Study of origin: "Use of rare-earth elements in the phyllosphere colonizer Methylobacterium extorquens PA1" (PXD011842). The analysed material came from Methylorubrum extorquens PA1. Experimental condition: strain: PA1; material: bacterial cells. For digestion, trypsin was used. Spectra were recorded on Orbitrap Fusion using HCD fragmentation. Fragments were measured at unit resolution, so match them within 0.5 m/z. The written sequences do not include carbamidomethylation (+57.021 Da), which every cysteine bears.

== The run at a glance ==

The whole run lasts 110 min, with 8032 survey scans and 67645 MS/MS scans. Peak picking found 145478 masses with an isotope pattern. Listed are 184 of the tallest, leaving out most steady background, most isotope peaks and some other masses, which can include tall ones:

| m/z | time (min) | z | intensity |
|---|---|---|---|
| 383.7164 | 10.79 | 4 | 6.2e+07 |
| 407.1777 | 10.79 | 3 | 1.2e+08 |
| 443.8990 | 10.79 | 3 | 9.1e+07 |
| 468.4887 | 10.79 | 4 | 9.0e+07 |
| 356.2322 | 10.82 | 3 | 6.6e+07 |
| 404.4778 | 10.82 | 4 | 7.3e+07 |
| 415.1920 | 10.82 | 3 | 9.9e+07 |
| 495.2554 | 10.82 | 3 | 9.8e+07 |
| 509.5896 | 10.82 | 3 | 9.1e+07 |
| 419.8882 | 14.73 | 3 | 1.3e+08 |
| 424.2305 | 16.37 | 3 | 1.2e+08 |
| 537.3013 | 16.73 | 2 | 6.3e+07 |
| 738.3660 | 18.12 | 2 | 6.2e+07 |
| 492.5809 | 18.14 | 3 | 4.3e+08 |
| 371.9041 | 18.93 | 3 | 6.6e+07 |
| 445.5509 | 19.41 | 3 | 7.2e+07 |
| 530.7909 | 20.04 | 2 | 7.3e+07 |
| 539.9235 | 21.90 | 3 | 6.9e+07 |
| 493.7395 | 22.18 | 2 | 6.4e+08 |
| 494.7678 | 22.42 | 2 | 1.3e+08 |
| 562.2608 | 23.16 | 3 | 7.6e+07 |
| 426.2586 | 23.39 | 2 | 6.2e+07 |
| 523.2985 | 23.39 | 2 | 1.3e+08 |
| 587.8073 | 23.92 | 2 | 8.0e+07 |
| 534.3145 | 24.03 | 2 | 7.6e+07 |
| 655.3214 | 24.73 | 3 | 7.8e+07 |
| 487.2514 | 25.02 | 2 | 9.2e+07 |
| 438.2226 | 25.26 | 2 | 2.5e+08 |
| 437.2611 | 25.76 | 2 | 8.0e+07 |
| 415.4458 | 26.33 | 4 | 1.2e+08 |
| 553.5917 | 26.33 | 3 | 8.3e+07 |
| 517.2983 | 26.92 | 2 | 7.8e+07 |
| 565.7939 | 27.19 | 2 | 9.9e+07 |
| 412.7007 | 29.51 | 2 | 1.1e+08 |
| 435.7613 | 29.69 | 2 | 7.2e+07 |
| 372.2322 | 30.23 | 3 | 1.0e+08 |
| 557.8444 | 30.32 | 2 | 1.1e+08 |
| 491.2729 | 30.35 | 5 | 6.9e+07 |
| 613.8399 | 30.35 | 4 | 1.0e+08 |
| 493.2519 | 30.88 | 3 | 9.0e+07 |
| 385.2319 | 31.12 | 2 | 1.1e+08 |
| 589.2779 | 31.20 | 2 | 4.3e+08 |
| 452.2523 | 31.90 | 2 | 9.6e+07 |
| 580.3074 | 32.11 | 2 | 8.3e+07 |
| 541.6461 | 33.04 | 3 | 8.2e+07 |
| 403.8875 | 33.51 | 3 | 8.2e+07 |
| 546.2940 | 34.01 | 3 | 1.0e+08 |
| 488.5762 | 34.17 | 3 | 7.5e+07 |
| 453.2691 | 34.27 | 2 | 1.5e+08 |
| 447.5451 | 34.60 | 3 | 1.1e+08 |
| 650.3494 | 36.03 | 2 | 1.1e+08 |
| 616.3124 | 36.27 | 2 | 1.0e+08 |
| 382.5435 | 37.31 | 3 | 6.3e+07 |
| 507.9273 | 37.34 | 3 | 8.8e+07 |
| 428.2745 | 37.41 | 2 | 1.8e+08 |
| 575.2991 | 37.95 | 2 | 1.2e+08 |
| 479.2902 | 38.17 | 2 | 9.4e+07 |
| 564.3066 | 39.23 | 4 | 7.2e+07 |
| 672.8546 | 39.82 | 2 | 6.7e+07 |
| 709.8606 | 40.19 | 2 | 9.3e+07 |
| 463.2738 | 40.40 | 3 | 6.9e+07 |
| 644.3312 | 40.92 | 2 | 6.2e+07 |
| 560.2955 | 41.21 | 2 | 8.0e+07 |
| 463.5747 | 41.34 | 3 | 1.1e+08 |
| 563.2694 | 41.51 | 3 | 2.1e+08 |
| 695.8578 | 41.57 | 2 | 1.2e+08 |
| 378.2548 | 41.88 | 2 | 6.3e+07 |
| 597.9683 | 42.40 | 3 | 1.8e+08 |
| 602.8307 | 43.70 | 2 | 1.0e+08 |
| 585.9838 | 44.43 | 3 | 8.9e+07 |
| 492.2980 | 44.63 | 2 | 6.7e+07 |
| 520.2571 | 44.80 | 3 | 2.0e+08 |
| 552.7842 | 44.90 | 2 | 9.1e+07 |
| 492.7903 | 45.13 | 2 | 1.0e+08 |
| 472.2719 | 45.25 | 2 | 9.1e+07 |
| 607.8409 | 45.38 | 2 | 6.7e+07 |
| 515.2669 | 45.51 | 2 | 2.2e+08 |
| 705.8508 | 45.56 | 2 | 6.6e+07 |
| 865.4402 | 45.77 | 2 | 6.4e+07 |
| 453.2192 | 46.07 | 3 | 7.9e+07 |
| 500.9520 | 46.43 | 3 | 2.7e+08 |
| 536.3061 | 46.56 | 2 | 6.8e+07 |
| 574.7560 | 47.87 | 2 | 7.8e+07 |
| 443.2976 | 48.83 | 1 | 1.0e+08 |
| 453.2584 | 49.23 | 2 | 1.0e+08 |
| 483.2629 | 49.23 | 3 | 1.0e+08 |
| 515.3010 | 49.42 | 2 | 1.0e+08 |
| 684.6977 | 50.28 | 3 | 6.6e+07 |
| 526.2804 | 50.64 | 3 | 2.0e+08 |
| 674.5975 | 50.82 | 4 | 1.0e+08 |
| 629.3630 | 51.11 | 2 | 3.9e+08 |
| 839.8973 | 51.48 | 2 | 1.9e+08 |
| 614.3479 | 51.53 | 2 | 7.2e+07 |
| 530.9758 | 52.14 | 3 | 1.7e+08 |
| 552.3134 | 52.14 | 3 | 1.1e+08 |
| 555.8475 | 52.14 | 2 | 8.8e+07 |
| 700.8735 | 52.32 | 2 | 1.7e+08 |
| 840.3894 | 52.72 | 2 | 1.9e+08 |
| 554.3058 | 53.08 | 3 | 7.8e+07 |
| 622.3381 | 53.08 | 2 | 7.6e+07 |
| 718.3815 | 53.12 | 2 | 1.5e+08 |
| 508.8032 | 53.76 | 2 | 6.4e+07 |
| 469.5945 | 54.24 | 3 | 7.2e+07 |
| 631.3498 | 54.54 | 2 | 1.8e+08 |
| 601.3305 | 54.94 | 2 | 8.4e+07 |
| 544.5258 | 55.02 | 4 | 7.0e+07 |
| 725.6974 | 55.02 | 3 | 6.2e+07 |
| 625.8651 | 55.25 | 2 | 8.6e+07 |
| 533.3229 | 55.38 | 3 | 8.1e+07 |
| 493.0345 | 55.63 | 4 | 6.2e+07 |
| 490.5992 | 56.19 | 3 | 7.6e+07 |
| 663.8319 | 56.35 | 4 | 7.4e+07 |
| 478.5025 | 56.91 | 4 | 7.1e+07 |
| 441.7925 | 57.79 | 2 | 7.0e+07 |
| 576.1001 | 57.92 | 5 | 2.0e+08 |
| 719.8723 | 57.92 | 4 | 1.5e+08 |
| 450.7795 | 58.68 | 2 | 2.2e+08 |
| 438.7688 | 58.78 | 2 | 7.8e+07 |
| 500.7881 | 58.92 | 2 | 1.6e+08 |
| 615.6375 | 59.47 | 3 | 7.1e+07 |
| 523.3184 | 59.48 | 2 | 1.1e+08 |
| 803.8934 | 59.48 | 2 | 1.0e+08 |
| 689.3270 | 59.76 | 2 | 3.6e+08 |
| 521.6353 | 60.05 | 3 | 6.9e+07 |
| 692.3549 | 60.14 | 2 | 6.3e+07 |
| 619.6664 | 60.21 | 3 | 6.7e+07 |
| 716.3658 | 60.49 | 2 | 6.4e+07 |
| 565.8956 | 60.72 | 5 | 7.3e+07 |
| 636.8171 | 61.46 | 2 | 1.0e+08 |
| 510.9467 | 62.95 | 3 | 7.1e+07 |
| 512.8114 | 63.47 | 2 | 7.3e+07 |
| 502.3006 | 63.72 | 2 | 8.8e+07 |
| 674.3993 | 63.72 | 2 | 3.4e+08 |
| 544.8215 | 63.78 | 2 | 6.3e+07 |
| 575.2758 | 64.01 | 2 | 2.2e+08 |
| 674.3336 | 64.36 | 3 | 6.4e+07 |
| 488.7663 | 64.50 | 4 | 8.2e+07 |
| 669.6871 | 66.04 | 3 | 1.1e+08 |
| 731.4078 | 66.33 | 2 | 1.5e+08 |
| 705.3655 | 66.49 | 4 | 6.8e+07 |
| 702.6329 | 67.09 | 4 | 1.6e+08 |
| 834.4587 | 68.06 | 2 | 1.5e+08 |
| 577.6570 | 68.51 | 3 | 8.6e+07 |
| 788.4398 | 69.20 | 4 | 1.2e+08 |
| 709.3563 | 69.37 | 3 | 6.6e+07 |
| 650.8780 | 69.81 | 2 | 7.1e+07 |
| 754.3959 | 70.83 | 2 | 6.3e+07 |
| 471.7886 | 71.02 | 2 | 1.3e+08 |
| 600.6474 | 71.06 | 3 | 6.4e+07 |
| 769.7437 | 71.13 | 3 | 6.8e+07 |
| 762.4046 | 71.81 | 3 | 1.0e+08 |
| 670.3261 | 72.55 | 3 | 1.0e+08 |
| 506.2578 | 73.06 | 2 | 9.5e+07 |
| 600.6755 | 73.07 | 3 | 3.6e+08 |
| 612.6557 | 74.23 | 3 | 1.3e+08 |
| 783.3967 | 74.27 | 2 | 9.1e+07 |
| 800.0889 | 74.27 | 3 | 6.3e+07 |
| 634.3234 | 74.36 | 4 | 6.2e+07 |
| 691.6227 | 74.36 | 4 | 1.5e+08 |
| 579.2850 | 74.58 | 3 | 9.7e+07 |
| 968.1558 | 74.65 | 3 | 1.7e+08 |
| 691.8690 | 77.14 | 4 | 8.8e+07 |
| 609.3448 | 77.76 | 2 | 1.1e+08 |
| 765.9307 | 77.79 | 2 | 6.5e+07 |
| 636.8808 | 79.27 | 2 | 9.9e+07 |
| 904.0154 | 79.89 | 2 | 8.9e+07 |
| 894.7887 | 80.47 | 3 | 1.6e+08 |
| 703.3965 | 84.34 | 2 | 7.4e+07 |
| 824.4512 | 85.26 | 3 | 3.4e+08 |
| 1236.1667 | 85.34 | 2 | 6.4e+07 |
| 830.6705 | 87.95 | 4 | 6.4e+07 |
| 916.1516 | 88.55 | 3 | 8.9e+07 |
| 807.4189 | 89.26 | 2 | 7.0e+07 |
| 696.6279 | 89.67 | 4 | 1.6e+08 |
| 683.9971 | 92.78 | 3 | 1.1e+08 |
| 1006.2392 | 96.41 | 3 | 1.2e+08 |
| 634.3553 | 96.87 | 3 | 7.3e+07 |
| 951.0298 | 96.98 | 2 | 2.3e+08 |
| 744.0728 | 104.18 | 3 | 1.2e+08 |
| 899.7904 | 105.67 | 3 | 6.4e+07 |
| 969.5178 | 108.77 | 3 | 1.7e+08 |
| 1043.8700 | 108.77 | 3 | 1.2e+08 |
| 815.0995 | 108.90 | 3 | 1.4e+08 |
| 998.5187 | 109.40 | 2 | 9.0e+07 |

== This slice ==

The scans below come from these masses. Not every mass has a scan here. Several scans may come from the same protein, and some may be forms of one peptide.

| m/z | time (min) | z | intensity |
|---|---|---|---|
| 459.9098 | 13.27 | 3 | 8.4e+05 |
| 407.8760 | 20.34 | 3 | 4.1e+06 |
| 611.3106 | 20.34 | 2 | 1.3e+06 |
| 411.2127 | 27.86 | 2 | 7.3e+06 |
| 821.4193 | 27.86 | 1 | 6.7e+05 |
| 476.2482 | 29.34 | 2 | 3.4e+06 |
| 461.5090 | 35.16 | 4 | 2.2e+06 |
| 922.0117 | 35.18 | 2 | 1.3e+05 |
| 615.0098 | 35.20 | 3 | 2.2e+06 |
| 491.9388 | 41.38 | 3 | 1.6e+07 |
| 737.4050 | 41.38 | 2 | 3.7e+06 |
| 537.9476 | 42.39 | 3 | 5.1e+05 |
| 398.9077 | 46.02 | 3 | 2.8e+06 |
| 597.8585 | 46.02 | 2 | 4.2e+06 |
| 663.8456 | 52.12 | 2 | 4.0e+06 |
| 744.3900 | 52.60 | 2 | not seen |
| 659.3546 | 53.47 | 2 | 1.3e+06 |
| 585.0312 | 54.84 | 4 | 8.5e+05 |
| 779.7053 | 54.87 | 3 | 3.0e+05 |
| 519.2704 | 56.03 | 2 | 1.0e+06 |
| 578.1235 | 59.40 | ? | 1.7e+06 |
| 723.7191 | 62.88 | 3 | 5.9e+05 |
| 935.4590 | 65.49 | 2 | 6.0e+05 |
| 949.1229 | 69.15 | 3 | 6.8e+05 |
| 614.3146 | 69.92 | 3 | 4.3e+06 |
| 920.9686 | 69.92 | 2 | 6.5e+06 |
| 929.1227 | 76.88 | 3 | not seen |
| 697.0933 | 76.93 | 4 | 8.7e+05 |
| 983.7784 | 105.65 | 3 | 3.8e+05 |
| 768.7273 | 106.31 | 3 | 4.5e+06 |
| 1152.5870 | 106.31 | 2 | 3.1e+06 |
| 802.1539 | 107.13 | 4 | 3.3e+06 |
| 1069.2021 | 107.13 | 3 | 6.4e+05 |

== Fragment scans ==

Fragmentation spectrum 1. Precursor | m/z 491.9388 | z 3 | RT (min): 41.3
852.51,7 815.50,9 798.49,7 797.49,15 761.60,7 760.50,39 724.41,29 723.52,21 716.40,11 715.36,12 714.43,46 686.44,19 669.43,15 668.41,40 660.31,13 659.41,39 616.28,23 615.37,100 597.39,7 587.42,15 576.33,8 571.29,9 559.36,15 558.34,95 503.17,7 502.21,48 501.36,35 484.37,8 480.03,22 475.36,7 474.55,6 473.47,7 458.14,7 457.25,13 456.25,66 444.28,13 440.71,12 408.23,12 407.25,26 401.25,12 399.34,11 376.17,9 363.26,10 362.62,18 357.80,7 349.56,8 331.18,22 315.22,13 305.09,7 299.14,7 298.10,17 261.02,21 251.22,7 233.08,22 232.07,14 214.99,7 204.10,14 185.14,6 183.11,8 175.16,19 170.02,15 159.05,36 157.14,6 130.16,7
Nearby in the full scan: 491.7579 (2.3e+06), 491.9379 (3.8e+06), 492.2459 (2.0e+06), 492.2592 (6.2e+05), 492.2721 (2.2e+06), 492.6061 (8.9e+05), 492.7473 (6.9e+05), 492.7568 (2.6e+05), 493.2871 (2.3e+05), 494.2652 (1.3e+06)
Top hit: REDTIVTTGGLVGR
Probability correct: 99%
Peak labels: b5 (615.37), y6 (558.34), b4 (502.21), b6 (714.43), y7 or y13++ (659.41), y8 (760.50), y5 (501.36), b5 iso1 (616.28), y3 (331.18), a6 (686.44), y1 (175.16), b7-H2O (797.49), y6 iso1 (559.36), y2 (232.07), y4 (444.28), b6 iso1 (715.36), b3 (401.25), b7-H2O++ (399.34), b7 (815.50), y5-NH3 (484.37), y5++ (251.22), b5-H2O (597.39), b7-H2O iso1 (798.49), b4 iso1 (503.17), b6++ (357.80), y8 iso1 (761.60), y1-H2O (157.14)

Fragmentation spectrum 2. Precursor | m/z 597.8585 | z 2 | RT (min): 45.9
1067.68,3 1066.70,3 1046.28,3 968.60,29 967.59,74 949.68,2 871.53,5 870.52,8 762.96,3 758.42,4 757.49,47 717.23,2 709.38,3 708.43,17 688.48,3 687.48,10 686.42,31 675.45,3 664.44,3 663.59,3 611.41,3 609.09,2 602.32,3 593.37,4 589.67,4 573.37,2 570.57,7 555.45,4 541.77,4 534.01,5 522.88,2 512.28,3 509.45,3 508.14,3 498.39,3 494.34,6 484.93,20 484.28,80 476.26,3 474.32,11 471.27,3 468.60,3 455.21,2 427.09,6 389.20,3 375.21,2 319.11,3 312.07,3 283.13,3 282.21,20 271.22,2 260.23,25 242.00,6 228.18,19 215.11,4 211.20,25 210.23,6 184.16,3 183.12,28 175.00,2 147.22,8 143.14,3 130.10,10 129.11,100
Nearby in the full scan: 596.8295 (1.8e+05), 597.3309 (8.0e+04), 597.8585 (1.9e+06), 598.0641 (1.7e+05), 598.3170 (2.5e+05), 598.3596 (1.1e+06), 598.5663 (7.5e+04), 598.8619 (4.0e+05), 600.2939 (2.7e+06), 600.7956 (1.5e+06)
Top hit: KVPLAPDVDLK
Probability correct: 99%
Peak labels: y1-H2O (129.11), y9++ (484.28), y9 (967.59), y7 (757.49), y6 (686.42), y9 iso1 (968.60), b2-NH3 (211.20), y2 (260.23), b2 (228.18), y4 (474.32), y6 iso1 (687.48), y8 (870.52), y1 (147.22), b2-H2O (210.23), y8 iso1 (871.53), y7 iso1 (758.42), y10 (1066.70), b5 (509.45), y10 iso1 (1067.68), y3 (375.21)

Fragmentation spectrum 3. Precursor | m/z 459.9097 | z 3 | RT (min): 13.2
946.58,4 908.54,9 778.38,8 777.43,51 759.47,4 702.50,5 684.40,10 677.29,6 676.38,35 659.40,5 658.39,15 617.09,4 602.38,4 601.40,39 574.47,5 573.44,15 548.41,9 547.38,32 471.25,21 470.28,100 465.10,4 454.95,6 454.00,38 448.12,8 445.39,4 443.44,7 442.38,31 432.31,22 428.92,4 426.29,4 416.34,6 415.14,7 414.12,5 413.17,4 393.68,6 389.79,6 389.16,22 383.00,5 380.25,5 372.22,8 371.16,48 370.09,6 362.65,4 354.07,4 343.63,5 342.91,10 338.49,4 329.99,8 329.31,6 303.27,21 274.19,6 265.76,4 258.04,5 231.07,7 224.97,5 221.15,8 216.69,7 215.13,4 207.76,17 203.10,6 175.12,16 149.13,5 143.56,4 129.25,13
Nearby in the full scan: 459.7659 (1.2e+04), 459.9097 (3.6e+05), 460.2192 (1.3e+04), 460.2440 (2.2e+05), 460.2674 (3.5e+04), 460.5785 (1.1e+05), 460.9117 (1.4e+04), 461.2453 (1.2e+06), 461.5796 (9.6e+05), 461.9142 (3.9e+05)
Top hit: RTLVMTEDEKR
Probability correct: 99%
Peak labels: b4 (470.28), y6 (777.43), b3 (371.16), b5 (601.40), p-H2O+++ (454.00), y5 (676.38), y4 (547.38), a4 (442.38), y3 (432.31), y6++ (389.16), b4 iso1 (471.25), y2 (303.27), y1 (175.12), y5-H2O (658.39), a5 (573.44), a1 (129.25), b6-H2O++ (342.91), b6-H2O (684.40), y7 (908.54), y4 iso1 (548.41), b3 iso1 (372.22), y6 iso1 (778.38), y3++ (216.69), y4++ (274.19), y5 iso1 (677.29), b6 (702.50), y5-H2O iso1 (659.40), b8 (946.58)

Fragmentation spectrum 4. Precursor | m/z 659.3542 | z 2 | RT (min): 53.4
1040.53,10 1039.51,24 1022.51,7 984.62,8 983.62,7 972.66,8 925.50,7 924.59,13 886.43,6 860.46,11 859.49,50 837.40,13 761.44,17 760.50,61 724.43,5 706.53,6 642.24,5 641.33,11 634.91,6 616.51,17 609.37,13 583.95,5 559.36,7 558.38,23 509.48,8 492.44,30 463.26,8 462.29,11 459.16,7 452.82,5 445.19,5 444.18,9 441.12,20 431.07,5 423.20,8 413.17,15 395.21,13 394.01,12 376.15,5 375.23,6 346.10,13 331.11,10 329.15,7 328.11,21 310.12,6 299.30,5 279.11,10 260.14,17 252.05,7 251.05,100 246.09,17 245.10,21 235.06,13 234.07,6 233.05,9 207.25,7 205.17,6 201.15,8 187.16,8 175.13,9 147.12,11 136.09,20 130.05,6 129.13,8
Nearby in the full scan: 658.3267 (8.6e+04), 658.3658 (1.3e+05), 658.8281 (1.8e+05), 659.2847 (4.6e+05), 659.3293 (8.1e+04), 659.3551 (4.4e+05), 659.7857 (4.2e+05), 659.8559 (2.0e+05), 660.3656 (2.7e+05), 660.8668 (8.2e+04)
Relative to scan 1, this peptide measures about 156.10 Da lighter. The peaks in common include that scan's y1, y3, y4 and y8. Shifted by that mass: that scan's b3 to 245.10 (b2 here), b4 to 346.10 (b3 here), b5 to 459.16 (b4 here).
Top hit: EDTIVTTGGLVGR
Probability correct: 99%
Peak labels: y8 (760.50), y9 (859.49), y6 or b5 (558.38), b3-H2O (328.11), b2 (245.10), y8 iso1 (761.44), b3 (346.10), y9 iso1 (860.46), b6-H2O (641.33), y3 (331.11), y1 (175.13), y4 (444.18), y10 (972.66), b4 (459.16), b6-H2O iso1 (642.24)

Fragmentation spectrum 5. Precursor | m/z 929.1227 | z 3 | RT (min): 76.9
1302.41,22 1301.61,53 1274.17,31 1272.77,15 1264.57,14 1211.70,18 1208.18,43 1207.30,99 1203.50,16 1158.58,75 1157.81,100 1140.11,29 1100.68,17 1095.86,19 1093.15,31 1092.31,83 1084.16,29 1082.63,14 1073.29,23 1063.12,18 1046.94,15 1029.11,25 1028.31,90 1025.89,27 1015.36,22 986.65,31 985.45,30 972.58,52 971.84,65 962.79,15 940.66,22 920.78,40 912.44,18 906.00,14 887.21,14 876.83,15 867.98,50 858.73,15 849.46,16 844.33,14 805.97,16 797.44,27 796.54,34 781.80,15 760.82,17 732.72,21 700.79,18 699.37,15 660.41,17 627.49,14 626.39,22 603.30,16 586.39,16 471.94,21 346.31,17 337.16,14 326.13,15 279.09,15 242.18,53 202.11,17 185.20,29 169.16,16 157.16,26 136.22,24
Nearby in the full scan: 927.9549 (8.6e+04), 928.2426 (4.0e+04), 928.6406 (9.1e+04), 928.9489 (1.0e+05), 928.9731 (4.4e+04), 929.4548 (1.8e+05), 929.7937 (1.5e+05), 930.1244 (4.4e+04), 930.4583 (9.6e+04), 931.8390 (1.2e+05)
Top hit: ALGMVMQLPERDKLSMSFEQMTSR
Probability correct: 99%
Peak labels: y19++ (1157.81), y20++ (1207.30), y17++ (1028.31), y18++ (1092.31), y16++ (971.84), b3 (242.18), y22++ (1301.61), y22+++ (867.98), y8 (985.45), b2 (185.20), a2 or y1-H2O (157.16), b6 (603.30), y10 (1203.50), y14++ (858.73), y21++ (1272.77), b8 (844.33), b19++ (1082.63)

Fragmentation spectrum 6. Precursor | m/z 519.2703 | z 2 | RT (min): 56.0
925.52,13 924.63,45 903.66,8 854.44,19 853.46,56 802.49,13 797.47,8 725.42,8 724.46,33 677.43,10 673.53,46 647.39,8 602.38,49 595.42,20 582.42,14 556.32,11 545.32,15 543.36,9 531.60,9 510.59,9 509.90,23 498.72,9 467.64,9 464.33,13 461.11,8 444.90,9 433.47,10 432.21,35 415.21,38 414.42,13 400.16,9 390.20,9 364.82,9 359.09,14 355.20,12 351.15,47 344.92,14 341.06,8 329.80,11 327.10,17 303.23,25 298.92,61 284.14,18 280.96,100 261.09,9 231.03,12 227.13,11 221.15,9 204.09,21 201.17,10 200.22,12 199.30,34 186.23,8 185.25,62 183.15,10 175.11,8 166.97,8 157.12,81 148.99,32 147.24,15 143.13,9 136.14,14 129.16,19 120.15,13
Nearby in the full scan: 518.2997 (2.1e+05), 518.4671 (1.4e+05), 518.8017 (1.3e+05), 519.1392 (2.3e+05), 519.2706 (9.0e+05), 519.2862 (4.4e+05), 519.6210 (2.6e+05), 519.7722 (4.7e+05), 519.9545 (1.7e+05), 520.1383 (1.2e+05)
Top hit: IAEEMIFGK
Probability correct: 99%
Peak labels: a2 (157.12), b2 (185.25), y7 (853.46), y3 (351.15), y8 (924.63), y6 (724.46), y2 (204.09), y5 (595.42), y1-H2O (129.16), y7 iso1 (854.44), y1 (147.24), y4 (464.33), y8 iso1 (925.52), Imm-F (120.15), b5-H2O (556.32), p-H2O++ (510.59), y6 iso1 (725.42)

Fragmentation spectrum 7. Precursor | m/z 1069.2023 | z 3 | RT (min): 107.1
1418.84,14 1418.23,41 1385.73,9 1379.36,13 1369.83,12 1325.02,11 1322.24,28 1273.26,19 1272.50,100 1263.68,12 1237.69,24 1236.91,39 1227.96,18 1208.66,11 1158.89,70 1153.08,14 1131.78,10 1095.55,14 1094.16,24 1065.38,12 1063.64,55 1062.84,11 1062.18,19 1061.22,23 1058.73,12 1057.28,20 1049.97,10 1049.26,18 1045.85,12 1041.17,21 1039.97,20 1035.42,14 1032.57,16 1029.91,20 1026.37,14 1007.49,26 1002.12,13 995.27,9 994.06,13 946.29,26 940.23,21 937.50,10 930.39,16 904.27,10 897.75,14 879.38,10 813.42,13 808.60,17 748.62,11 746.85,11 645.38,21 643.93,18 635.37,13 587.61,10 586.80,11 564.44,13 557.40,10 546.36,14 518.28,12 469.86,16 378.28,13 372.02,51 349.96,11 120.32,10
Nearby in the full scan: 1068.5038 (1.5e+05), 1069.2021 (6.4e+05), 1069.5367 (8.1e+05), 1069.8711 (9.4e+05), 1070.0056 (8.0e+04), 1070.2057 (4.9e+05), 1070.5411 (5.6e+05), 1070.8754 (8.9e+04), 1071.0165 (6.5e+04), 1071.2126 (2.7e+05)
Top hit: VSFDDVAGVEEAKEDLQEIVEFLRDPQK
Probability correct: 90%
Peak labels: y22++ (1272.50), y19++ (1158.89), p-H2O+++ (1063.64), y3 (372.02), y21++ (1236.91), y26+++ (1007.49), y18++ (1094.16), b6-H2O (645.38), y15++ (930.39), y8 (1032.57), y24++ (1379.36), y16++ (994.06), y9 (1131.78), Imm-F (120.32)

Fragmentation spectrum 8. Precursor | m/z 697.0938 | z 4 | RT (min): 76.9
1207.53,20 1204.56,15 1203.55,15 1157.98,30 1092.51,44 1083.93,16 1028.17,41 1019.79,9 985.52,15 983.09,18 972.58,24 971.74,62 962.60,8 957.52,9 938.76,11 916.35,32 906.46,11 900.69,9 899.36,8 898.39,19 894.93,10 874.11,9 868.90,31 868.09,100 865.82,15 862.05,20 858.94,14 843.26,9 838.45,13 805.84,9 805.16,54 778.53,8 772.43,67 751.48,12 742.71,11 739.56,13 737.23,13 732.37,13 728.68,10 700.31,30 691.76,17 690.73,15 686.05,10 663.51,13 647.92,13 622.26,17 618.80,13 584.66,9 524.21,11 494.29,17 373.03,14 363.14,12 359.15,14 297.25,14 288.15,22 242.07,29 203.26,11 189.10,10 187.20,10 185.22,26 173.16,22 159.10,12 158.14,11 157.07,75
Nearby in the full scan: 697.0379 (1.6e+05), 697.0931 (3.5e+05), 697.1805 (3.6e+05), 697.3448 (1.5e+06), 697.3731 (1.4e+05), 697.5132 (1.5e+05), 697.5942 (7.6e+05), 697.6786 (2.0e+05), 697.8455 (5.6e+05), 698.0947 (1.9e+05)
The same neutral mass as scan 5, in a different charge state and at about the same time. Shared peaks include that scan's y8, y10, y16++, y17++, y18++, y19++, y20++ and y22+++.
Top hit: ALGMVMQLPERDKLSMSFEQMTSR
Probability correct: 99%
Peak labels: y22+++ (868.09), a2 or y1-H2O (157.07), y19+++ (772.43), y16++ (971.74), y20+++ (805.16), y18++ (1092.51), y17++ (1028.17), y19++ (1157.98), b3 (242.07), b2 (185.22), y20++ (1207.53), y7 (898.39), y4 (494.29), y5 (622.26), y8 (985.52), y10 (1203.55), b4 (373.03), y3 (363.14), y6 (751.48), y18+++ (728.68), y7 iso1 (899.36)

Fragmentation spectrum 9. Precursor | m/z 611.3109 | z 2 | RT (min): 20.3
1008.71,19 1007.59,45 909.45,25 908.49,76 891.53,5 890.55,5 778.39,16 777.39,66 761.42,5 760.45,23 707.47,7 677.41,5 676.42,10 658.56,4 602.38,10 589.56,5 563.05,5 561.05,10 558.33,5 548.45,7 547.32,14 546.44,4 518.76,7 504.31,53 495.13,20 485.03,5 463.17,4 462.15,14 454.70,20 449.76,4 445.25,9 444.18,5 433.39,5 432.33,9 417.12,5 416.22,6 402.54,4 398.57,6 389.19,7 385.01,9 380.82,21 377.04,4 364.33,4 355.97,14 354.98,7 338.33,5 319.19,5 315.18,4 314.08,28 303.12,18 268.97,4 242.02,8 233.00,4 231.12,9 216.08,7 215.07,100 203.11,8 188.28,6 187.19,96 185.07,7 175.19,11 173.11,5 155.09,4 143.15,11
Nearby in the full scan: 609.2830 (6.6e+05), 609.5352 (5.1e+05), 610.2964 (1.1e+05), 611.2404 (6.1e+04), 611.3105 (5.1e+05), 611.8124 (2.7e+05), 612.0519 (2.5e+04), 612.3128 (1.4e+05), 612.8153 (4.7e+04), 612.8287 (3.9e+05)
Relative to scan 3, this peptide measures about 156.10 Da lighter. The peaks in common include scan 3's y1, y2, y3, y4, y5, y6, y6++ and y7. Moved by the same mass: scan 3's b3 to 215.07 (b2 here), b5 to 445.25 (b4 here), b6 to 546.44 (b5 here).
Top hit: TLVMTEDEKR
Probability correct: 99%
Peak labels: b2 (215.07), a2 (187.19), y7 (908.49), y6 (777.39), y8++ (504.31), y8 (1007.59), y7 iso1 (909.45), y6-NH3 (760.45), y7++ (454.70), y8 iso1 (1008.71), y2 (303.12), y6 iso1 (778.39), y4 (547.32), y1 (175.19), p-H2O++ (602.38), y9++ (561.05), y5 (676.42), y3 (432.33), b4 (445.25), y6++ (389.19), y7-H2O (890.55), y6-NH3 iso1 (761.42), y5 iso1 (677.41), b5 (546.44)

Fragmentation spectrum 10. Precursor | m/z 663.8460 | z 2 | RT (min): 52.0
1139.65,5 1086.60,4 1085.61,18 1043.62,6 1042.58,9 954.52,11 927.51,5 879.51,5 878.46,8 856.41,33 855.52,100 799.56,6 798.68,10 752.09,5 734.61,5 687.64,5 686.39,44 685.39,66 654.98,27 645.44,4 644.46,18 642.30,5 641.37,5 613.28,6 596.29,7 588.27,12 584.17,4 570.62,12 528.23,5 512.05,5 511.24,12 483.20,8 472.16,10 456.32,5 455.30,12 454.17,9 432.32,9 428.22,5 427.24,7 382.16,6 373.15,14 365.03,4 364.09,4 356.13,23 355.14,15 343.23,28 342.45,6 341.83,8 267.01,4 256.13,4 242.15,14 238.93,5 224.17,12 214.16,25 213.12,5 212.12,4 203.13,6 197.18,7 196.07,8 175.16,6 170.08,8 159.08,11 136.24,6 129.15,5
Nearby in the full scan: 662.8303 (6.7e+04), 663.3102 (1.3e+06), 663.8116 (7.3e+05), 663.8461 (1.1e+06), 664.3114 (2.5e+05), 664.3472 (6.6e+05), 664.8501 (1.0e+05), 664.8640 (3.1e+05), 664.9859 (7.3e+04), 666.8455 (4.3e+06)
Top hit: QIMVPNPDVTGR
Probability correct: 99%
Peak labels: y8 (855.52), y8 iso1 (856.41), p-H2O++ (654.98), a2 or y2-H2O (214.16), b3-NH3 (356.13), y6 (644.46), y10 (1085.61), b3-H2O (355.14), b2 (242.15), b3 (373.15), b2-H2O (224.17), b4-NH3 (455.30), y9 (954.52), b4 (472.16), b4-H2O (454.17), y4 (432.32), b8-NH3 (878.46), y1 (175.16), b4-NH3 iso1 (456.32), b8-NH3 iso1 (879.51), y6 iso1 (645.44), y10 iso1 (1086.60)

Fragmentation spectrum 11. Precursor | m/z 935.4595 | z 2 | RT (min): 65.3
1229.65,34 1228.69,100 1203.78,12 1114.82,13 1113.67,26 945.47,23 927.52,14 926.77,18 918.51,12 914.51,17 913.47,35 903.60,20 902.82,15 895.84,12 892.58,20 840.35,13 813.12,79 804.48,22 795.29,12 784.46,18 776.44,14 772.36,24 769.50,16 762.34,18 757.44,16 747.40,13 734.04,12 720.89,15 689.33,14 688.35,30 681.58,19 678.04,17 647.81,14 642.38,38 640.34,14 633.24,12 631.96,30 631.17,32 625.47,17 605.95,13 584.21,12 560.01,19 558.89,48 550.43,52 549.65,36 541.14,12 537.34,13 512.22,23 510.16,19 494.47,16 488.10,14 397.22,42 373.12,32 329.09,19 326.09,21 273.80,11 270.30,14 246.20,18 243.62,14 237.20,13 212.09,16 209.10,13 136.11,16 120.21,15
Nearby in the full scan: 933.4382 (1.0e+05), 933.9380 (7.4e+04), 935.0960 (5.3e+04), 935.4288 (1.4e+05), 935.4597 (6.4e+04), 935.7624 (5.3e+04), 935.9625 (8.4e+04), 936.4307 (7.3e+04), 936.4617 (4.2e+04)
Top hit: IRAGWEAESLDPNNALN
Probability correct: 90%
Peak labels: b11 (1228.69), b15++ (813.12), y6 (642.38), b8 (913.47), b11 iso1 (1229.65), b10 (1113.67), p-H2O++ (926.77), y2 (246.20), b7 (784.46), b8 iso1 (914.51), y7 (757.44), b2 (270.30), b10 iso1 (1114.82), b5 (584.21)

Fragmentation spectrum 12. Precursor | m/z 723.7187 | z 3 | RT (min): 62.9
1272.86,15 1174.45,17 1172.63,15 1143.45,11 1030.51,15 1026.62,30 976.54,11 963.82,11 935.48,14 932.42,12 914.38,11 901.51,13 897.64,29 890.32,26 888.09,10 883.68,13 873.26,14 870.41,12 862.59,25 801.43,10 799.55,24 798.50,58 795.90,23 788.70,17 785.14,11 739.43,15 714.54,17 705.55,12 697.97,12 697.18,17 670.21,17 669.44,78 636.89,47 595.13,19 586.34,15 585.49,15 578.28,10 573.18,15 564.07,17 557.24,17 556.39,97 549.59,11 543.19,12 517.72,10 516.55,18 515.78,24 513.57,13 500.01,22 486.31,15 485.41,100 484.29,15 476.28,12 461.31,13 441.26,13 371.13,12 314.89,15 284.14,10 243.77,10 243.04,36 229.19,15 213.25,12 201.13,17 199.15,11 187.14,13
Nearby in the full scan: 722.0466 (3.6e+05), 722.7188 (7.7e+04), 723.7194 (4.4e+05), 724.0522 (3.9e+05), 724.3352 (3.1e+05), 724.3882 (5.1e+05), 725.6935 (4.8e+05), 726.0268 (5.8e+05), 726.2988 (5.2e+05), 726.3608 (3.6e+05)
Top hit: VTKVADDATEIEVEIAPNVR
Probability correct: 90%
Peak labels: y4 (485.41), y5 (556.39), y6 (669.44), y7 (798.50), b12++ (636.89), y4++ (243.04), y9 (1026.62), y8 (897.64), y16-H2O++ (862.59), y7 iso1 (799.55), b10++ (515.78), b2 (201.13), y5 iso1 (557.24), b10 (1030.51), y4 iso1 (486.31), b9 (901.51)

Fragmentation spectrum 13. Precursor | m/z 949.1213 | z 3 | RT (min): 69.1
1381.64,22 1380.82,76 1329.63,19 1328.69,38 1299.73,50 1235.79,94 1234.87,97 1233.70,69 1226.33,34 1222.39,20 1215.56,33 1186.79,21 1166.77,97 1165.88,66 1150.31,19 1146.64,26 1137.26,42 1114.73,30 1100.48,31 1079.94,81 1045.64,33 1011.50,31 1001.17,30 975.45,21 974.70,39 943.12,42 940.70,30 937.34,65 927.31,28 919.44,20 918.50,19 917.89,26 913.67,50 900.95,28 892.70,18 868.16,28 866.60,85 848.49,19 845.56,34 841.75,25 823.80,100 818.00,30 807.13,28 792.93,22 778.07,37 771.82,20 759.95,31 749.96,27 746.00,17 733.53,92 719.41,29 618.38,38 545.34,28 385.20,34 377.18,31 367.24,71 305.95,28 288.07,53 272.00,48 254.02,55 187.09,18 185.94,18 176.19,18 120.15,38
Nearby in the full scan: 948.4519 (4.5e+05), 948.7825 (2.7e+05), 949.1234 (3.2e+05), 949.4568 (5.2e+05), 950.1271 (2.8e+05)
Top hit: FTGAPVDHADGFIHFSTAEQVAETAAR
Probability correct: 99%
Peak labels: y23+++ (823.80), b14++ (733.53), y25+++ (866.60), y20++ (1079.94), y13 (1380.82), y12 (1233.70), p-H2O+++ (943.12), y21++ (1137.26), y9 (974.70), Imm-F (120.15), y6 (618.38), b13 (1328.69), y8 (845.56), b12 (1215.56), y10 (1045.64), b10 (1011.50), b4 (377.18), b19++ (1001.17), b21++ (1114.73), a6 (545.34), b17++ (900.95), b15++ or y15-H2O++ (807.13), y11 (1146.64), y17++ (917.89), b16-H2O++ or y24-H2O+++ (841.75), y13 iso1 (1381.64), y22++ (1186.79), b22++ (1150.31), b13 iso1 (1329.63)

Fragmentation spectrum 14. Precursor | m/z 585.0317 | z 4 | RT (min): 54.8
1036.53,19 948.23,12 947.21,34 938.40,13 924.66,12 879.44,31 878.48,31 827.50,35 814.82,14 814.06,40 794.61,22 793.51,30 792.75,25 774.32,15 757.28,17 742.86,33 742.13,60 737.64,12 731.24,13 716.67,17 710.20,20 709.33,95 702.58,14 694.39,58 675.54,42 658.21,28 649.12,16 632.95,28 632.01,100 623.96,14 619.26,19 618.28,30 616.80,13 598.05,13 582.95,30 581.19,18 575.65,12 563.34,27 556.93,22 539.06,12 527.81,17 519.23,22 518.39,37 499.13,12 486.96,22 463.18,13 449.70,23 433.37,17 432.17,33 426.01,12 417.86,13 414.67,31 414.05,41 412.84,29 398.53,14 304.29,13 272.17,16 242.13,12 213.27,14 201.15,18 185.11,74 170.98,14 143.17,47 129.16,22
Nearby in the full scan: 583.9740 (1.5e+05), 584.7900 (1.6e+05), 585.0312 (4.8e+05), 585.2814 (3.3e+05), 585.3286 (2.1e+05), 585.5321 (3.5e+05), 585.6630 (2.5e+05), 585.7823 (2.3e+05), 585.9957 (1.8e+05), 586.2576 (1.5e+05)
Top hit: IVTMHEFEDAKDKVMMGAER
Probability correct: 99%
Peak labels: y16+++ (632.01), a2 (185.11), y19+++ (742.13), y6 (694.39), y17+++ (675.54), y14++ (814.06), y16++ (947.21), y4 (432.17), y15++ (878.48), y7 (793.51), y11++ (618.28), y10++ (582.95), y11+++ (412.84), y5 (563.34), y9 (1036.53), b2 (213.27), y2 (304.29)

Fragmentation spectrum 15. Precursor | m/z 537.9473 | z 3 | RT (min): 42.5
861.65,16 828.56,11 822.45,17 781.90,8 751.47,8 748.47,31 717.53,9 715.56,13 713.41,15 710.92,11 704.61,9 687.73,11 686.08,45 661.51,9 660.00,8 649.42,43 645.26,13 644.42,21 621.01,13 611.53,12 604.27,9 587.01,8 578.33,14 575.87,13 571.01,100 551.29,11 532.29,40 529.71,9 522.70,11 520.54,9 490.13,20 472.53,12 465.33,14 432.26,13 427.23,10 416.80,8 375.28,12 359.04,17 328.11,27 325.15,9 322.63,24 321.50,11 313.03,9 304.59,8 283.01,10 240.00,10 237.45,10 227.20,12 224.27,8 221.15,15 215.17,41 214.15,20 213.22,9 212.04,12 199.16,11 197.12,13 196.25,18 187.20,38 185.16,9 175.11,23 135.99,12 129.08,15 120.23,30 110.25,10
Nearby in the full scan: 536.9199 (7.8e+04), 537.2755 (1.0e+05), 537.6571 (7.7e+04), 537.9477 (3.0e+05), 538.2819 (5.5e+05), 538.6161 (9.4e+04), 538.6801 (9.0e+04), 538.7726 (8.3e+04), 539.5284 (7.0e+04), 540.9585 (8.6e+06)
Top hit: QIMVPNPDVTGRER
Probability correct: 99%
Peak labels: y10++ (571.01), y12++ (686.08), p-H2O+++ (532.29), b3++ (187.20), y1 (175.11), a2 (214.15), y8++ (465.33), b5-H2O (551.29), y6 (717.53), y7++ (416.80)

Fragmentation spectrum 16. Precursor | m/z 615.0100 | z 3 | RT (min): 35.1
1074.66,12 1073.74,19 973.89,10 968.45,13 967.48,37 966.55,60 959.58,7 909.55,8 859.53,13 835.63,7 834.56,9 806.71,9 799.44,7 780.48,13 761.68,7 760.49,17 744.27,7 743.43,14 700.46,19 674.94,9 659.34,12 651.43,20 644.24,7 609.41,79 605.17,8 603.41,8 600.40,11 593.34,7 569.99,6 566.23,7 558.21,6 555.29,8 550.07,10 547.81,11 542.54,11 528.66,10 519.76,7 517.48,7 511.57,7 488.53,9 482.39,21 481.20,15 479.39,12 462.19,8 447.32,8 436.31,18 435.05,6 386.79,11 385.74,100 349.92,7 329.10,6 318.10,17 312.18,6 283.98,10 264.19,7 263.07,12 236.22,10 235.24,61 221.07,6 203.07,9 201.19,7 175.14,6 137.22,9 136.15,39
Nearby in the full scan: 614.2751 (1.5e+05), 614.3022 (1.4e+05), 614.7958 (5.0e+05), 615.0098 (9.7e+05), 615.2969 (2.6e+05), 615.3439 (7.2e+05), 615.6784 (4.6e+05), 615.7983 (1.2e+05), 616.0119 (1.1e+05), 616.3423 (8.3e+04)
Relative to scan 1, this peptide measures about 369.21 Da heavier. Shared peaks include that scan's y1, y6 and y8. Moved by the same mass, divided by the ion's charge: scan 1's b6++ to 542.54 (b9++ here).
Top hit: NVRREDTIVTTGGLVGR
Probability correct: 99%
Peak labels: b6++ (385.74), p-H2O+++ (609.41), b8-H2O (966.55), b8-H2O iso1 (967.48), b13++ (700.46), y11 (1073.74), b7++ (436.31), y8 (760.49), y8-NH3 (743.43), y9 (859.53), y11 iso1 (1074.66), y7 (659.34), b9++ (542.54), b15++ or y15-H2O++ (806.71), y8 iso1 (761.68), y8-NH3 iso1 (744.27), y6 (558.21), y1 (175.14)

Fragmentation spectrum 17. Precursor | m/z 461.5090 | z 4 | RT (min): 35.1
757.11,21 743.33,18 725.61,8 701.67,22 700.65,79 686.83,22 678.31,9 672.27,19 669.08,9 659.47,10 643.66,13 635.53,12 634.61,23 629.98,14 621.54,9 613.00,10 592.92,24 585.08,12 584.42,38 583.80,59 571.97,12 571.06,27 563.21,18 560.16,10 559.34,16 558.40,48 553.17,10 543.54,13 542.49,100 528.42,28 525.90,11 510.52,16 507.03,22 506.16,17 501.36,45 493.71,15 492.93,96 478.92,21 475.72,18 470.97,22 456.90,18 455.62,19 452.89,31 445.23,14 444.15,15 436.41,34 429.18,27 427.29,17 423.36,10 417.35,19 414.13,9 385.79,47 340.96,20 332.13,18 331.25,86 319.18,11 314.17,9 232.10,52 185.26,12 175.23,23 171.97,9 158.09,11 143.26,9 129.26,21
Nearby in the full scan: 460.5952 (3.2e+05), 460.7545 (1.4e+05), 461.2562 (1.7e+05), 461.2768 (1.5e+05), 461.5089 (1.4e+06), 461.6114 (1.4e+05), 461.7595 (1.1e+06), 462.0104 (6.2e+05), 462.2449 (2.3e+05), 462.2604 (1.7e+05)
Same neutral mass as scan 16, at another charge and at about the same time. The peaks in common include that scan's b6++, b7++, b9++, b13++, y1 and y6.
Top hit: NVRREDTIVTTGGLVGR
Probability correct: 99%
Peak labels: b9++ (542.49), b8++ (492.93), y3 (331.25), b13++ (700.65), y2 (232.10), y6 (558.40), b6++ (385.79), y5 (501.36), b7++ (436.41), b10++ (592.92), y1 (175.23), b14++ (757.11), y6 iso1 (559.34), b11++ (643.66), y1-NH3 (158.09), y7 or y13++ (659.47)

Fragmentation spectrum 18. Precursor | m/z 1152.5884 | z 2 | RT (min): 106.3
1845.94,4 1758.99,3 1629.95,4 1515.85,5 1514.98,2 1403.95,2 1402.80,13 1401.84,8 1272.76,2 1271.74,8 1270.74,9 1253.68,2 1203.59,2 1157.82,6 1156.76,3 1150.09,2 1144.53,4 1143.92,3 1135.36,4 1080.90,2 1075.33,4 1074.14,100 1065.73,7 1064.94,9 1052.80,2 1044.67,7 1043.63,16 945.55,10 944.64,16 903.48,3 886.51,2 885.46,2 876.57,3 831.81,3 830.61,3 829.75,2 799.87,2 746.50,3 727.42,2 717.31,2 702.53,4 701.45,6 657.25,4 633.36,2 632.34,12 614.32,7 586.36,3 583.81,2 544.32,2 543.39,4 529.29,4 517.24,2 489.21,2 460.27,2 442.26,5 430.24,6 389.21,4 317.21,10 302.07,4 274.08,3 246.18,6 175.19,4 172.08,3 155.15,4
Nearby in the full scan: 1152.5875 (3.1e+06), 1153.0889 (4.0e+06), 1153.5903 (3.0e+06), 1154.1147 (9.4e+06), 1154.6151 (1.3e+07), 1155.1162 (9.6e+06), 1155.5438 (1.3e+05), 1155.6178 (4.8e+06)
Top hit: GTPGFSGADLMNLVNESALLAAR
Probability correct: 99%
Peak labels: y10 (1043.63), y9 (944.64), y3 (317.21), y9 iso1 (945.55), y12 (1270.74), y21-H2O++ or y21-NH3++ (1064.94), y13 (1401.84), y12 iso1 (1271.74), y6 (614.32), y10 iso1 (1044.67), y4 (430.24), y7 (701.45), y2 (246.18), b5-H2O (442.26), b6-H2O (529.29), y1 (175.19), b8-H2O (657.25), y5 (543.39), y15 (1629.95), y11 (1156.76), y8 (830.61), b7-H2O (586.36), b10 (903.48), b5 (460.27), y14 (1514.98), b10-H2O (885.46), y12-NH3 (1253.68)

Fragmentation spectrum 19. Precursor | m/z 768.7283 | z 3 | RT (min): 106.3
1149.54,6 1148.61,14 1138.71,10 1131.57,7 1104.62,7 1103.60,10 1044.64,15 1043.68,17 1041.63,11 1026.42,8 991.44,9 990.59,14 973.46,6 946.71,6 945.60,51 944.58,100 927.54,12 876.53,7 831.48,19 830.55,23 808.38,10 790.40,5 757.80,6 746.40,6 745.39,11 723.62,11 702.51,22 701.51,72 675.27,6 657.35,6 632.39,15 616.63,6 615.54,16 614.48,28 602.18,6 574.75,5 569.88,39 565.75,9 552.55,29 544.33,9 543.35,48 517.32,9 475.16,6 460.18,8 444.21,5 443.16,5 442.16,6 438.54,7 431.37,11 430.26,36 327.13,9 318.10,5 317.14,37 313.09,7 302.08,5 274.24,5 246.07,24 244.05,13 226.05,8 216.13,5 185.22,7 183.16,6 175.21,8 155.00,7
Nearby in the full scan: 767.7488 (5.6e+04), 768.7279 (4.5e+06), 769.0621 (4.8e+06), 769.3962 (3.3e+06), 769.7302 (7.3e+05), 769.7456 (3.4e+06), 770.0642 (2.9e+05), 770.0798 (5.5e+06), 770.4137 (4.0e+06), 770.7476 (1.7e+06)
The same neutral mass as scan 18, at another charge and at about the same time. Shared peaks include that scan's y3, y4, y5, y6, y7, y8, y9 and y10.
Top hit: GTPGFSGADLMNLVNESALLAAR
Probability correct: 99%
Peak labels: y9 (944.58), y7 (701.51), y9 iso1 (945.60), y5 (543.35), y11-H2O++ (569.88), y3 (317.14), y4 (430.26), y6 (614.48), y2 (246.07), y8 (830.55), y7 iso1 (702.51), y10 (1043.68), b12 (1148.61), y9-NH3 (927.54), y4 iso1 (431.37), y11-H2O (1138.71), y5 iso1 (544.33), b12-H2O++ (565.75), b5 (460.18), y1 (175.21), b4 (313.09), b12-NH3 (1131.57), b12 iso1 (1149.54), b8 (675.27), b8-H2O (657.35), b9 (790.40), b12++ (574.75)

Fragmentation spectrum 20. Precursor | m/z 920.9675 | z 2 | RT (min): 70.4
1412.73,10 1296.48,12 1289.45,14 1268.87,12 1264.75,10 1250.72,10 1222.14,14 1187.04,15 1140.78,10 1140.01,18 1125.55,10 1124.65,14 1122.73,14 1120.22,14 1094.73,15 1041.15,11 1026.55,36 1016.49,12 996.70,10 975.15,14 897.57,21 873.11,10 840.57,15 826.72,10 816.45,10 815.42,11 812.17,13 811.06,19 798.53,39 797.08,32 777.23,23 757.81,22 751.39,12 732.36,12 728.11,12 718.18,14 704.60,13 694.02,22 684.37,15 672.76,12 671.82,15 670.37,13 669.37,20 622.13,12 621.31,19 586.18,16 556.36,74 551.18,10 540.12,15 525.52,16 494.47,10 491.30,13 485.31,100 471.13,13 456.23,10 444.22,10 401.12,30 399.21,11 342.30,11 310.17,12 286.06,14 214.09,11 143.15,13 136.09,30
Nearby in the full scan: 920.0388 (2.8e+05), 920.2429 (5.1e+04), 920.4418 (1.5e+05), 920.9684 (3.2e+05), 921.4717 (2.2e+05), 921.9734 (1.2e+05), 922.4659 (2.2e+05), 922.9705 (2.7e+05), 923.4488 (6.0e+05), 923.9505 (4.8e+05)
Relative to scan 12, this peptide measures about 328.21 Da lighter. Recurring here: scan 12's y4, y5, y6, y7, y8 and y9.
Top hit: VADDATEIEVEIAPNVR
Probability correct: 99%
Peak labels: y4 (485.31), y5 (556.36), y7 (798.53), y9 (1026.55), b4 (401.12), y8 (897.57), y6 (669.37), b7-H2O (684.37), b3 (286.06), y10-NH3 (1122.73), a2 (143.15), y11 (1268.87), b8 (815.42), a5 (444.22), y11-H2O (1250.72)

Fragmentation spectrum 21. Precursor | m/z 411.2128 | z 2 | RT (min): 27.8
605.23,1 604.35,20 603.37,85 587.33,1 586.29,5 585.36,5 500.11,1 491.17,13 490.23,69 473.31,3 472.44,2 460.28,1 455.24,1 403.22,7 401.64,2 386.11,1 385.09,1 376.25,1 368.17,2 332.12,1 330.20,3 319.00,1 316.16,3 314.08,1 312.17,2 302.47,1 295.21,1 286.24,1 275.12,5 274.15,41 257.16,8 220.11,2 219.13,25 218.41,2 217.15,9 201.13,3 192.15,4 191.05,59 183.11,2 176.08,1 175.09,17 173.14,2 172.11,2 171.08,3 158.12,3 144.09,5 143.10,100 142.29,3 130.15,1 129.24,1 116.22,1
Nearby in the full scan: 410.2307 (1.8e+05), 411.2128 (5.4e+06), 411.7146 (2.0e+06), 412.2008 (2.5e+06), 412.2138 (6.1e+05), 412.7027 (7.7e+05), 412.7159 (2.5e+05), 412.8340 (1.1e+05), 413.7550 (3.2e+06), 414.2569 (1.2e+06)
Top hit: SMISEVR
Probability correct: 99%
Peak labels: y5 (603.37), y4 (490.23), a2 (191.05), y2 (274.15), b2 (219.13), y5 iso1 (604.35), y1 (175.09), y4 iso1 (491.17), y2-NH3 (257.16), y3 (403.22), y5-NH3 (586.29), y5-H2O (585.36), b2-H2O (201.13), y4-NH3 (473.31), y1-NH3 (158.12), y5-NH3 iso1 (587.33)

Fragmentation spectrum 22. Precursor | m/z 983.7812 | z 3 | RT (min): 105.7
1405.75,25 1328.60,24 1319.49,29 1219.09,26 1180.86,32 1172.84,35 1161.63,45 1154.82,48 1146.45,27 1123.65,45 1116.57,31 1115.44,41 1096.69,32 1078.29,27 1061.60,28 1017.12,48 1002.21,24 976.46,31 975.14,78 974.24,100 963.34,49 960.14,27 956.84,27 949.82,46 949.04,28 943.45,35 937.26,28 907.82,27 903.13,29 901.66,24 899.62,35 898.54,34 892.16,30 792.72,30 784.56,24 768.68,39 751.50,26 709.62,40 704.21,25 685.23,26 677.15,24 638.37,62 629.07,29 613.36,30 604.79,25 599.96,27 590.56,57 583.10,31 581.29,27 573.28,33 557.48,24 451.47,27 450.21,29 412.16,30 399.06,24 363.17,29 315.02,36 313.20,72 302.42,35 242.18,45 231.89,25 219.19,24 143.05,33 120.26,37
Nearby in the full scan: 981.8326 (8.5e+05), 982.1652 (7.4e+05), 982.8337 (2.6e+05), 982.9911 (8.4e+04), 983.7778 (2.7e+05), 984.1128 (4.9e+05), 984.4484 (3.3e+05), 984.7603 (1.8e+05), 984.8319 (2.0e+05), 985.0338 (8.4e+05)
Top hit: WGFSPELGTVAYGDNNDEVFLGMSMGR
Probability correct: 90%
Peak labels: y6 (638.37), y21++ (1123.65), Imm-F (120.26), y8 (898.54), y14++ (792.72), y4 (450.21), y3 (363.17), y16++ (903.13), y5 (581.29), y7 (751.50), b6 (704.21)

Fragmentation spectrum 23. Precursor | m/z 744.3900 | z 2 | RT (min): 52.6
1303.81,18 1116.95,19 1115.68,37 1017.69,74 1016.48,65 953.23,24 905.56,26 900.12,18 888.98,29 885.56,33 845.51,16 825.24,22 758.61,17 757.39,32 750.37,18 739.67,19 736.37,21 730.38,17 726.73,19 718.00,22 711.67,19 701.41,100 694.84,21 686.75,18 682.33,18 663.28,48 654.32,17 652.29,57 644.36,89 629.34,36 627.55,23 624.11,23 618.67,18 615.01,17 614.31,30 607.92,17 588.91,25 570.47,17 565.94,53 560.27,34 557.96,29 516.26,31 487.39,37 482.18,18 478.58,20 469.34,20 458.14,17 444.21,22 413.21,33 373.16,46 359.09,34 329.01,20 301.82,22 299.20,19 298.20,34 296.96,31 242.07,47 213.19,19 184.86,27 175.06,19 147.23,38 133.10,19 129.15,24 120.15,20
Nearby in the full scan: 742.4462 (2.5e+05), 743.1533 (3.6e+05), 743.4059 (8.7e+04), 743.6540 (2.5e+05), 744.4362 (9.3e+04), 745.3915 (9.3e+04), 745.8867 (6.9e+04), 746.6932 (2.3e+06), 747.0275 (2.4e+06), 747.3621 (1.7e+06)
Relative to scan 8, the neutral mass is about 1297.58 Da lighter. Recurring here: that scan's b2, b3 and b4.
Top hit: ALGMVMQLPERDK
Probability correct: 99%
Peak labels: y5 (644.36), y8 (1016.48), y11++ (652.29), b3 (242.07), b4 (373.16), y1 (147.23), y9 (1115.68), y7 (885.56), y6 (757.39), b2 (184.86), y1-H2O (129.15), y10++ (624.11), a5 (444.21), y11 (1303.81)

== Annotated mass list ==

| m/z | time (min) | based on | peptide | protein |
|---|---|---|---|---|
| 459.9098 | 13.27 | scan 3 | RTLVMTEDEKR | ftsH |
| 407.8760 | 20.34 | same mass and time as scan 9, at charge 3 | TLVMTEDEKR | ftsH |
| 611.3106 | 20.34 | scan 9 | TLVMTEDEKR | ftsH |
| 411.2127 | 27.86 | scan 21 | SMISEVR | yajC |
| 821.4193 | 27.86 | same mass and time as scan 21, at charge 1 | SMISEVR | yajC |
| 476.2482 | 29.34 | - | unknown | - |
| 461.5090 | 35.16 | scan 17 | NVRREDTIVTTGGLVGR | yajC |
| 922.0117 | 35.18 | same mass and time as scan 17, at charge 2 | NVRREDTIVTTGGLVGR | yajC |
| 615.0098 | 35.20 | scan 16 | NVRREDTIVTTGGLVGR | yajC |
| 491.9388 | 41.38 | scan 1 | REDTIVTTGGLVGR | yajC |
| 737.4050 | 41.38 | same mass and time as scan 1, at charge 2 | REDTIVTTGGLVGR | yajC |
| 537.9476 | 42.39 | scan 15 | QIMVPNPDVTGRER | ftsH |
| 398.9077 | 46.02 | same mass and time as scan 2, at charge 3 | KVPLAPDVDLK | ftsH |
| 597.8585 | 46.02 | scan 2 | KVPLAPDVDLK | ftsH |
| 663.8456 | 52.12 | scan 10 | QIMVPNPDVTGR | ftsH |
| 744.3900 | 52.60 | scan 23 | ALGMVMQLPERDK | ftsH |
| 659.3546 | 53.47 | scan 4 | EDTIVTTGGLVGR | yajC |
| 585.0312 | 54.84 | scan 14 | IVTMHEFEDAKDKVMMGAER | ftsH |
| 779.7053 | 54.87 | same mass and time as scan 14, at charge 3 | IVTMHEFEDAKDKVMMGAER | ftsH |
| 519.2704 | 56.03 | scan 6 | IAEEMIFGK | ftsH |
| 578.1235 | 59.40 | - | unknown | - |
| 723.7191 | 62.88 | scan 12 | VTKVADDATEIEVEIAPNVR | yajC |
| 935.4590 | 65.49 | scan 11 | IRAGWEAESLDPNNALN | DUF5076 domain-containing protein (A0AAX3WBI4) |
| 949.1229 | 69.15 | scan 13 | FTGAPVDHADGFIHFSTAEQVAETAAR | Dihydroorotate dehydrogenase (A0A2N9ASU6) |
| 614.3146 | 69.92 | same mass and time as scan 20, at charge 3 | VADDATEIEVEIAPNVR | yajC |
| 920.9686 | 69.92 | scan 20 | VADDATEIEVEIAPNVR | yajC |
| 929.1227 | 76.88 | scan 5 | ALGMVMQLPERDKLSMSFEQMTSR | ftsH |
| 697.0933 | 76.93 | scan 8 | ALGMVMQLPERDKLSMSFEQMTSR | ftsH |
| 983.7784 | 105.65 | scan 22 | WGFSPELGTVAYGDNNDEVFLGMSMGR | ftsH |
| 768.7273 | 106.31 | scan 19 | GTPGFSGADLMNLVNESALLAAR | ftsH |
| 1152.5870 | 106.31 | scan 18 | GTPGFSGADLMNLVNESALLAAR | ftsH |
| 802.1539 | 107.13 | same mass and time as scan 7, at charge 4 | VSFDDVAGVEEAKEDLQEIVEFLRDPQK | ftsH |
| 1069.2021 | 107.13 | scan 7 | VSFDDVAGVEEAKEDLQEIVEFLRDPQK | ftsH |

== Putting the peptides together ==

- Scans 1, 4, 12, 16, 17, 20 and 21: 6 peptides of Sec translocon accessory complex subunit YajC (yajC, A0A1S1PBT6, Methylorubrum extorquens). These scans cover residues 53-89 and 95-101 of its 110 residues.
- Scans 2, 3, 5, 6, 7, 8, 9, 10, 14, 15, 18, 19, 22 and 23: 12 peptides of ATP-dependent zinc metalloprotease FtsH (ftsH, A0A1S1P8X0, Methylorubrum extorquens). These scans cover residues 153-180, 320-333, 341-351, 356-378, 383-413, 446-469, 478-486 and 511-537 of its 642 residues.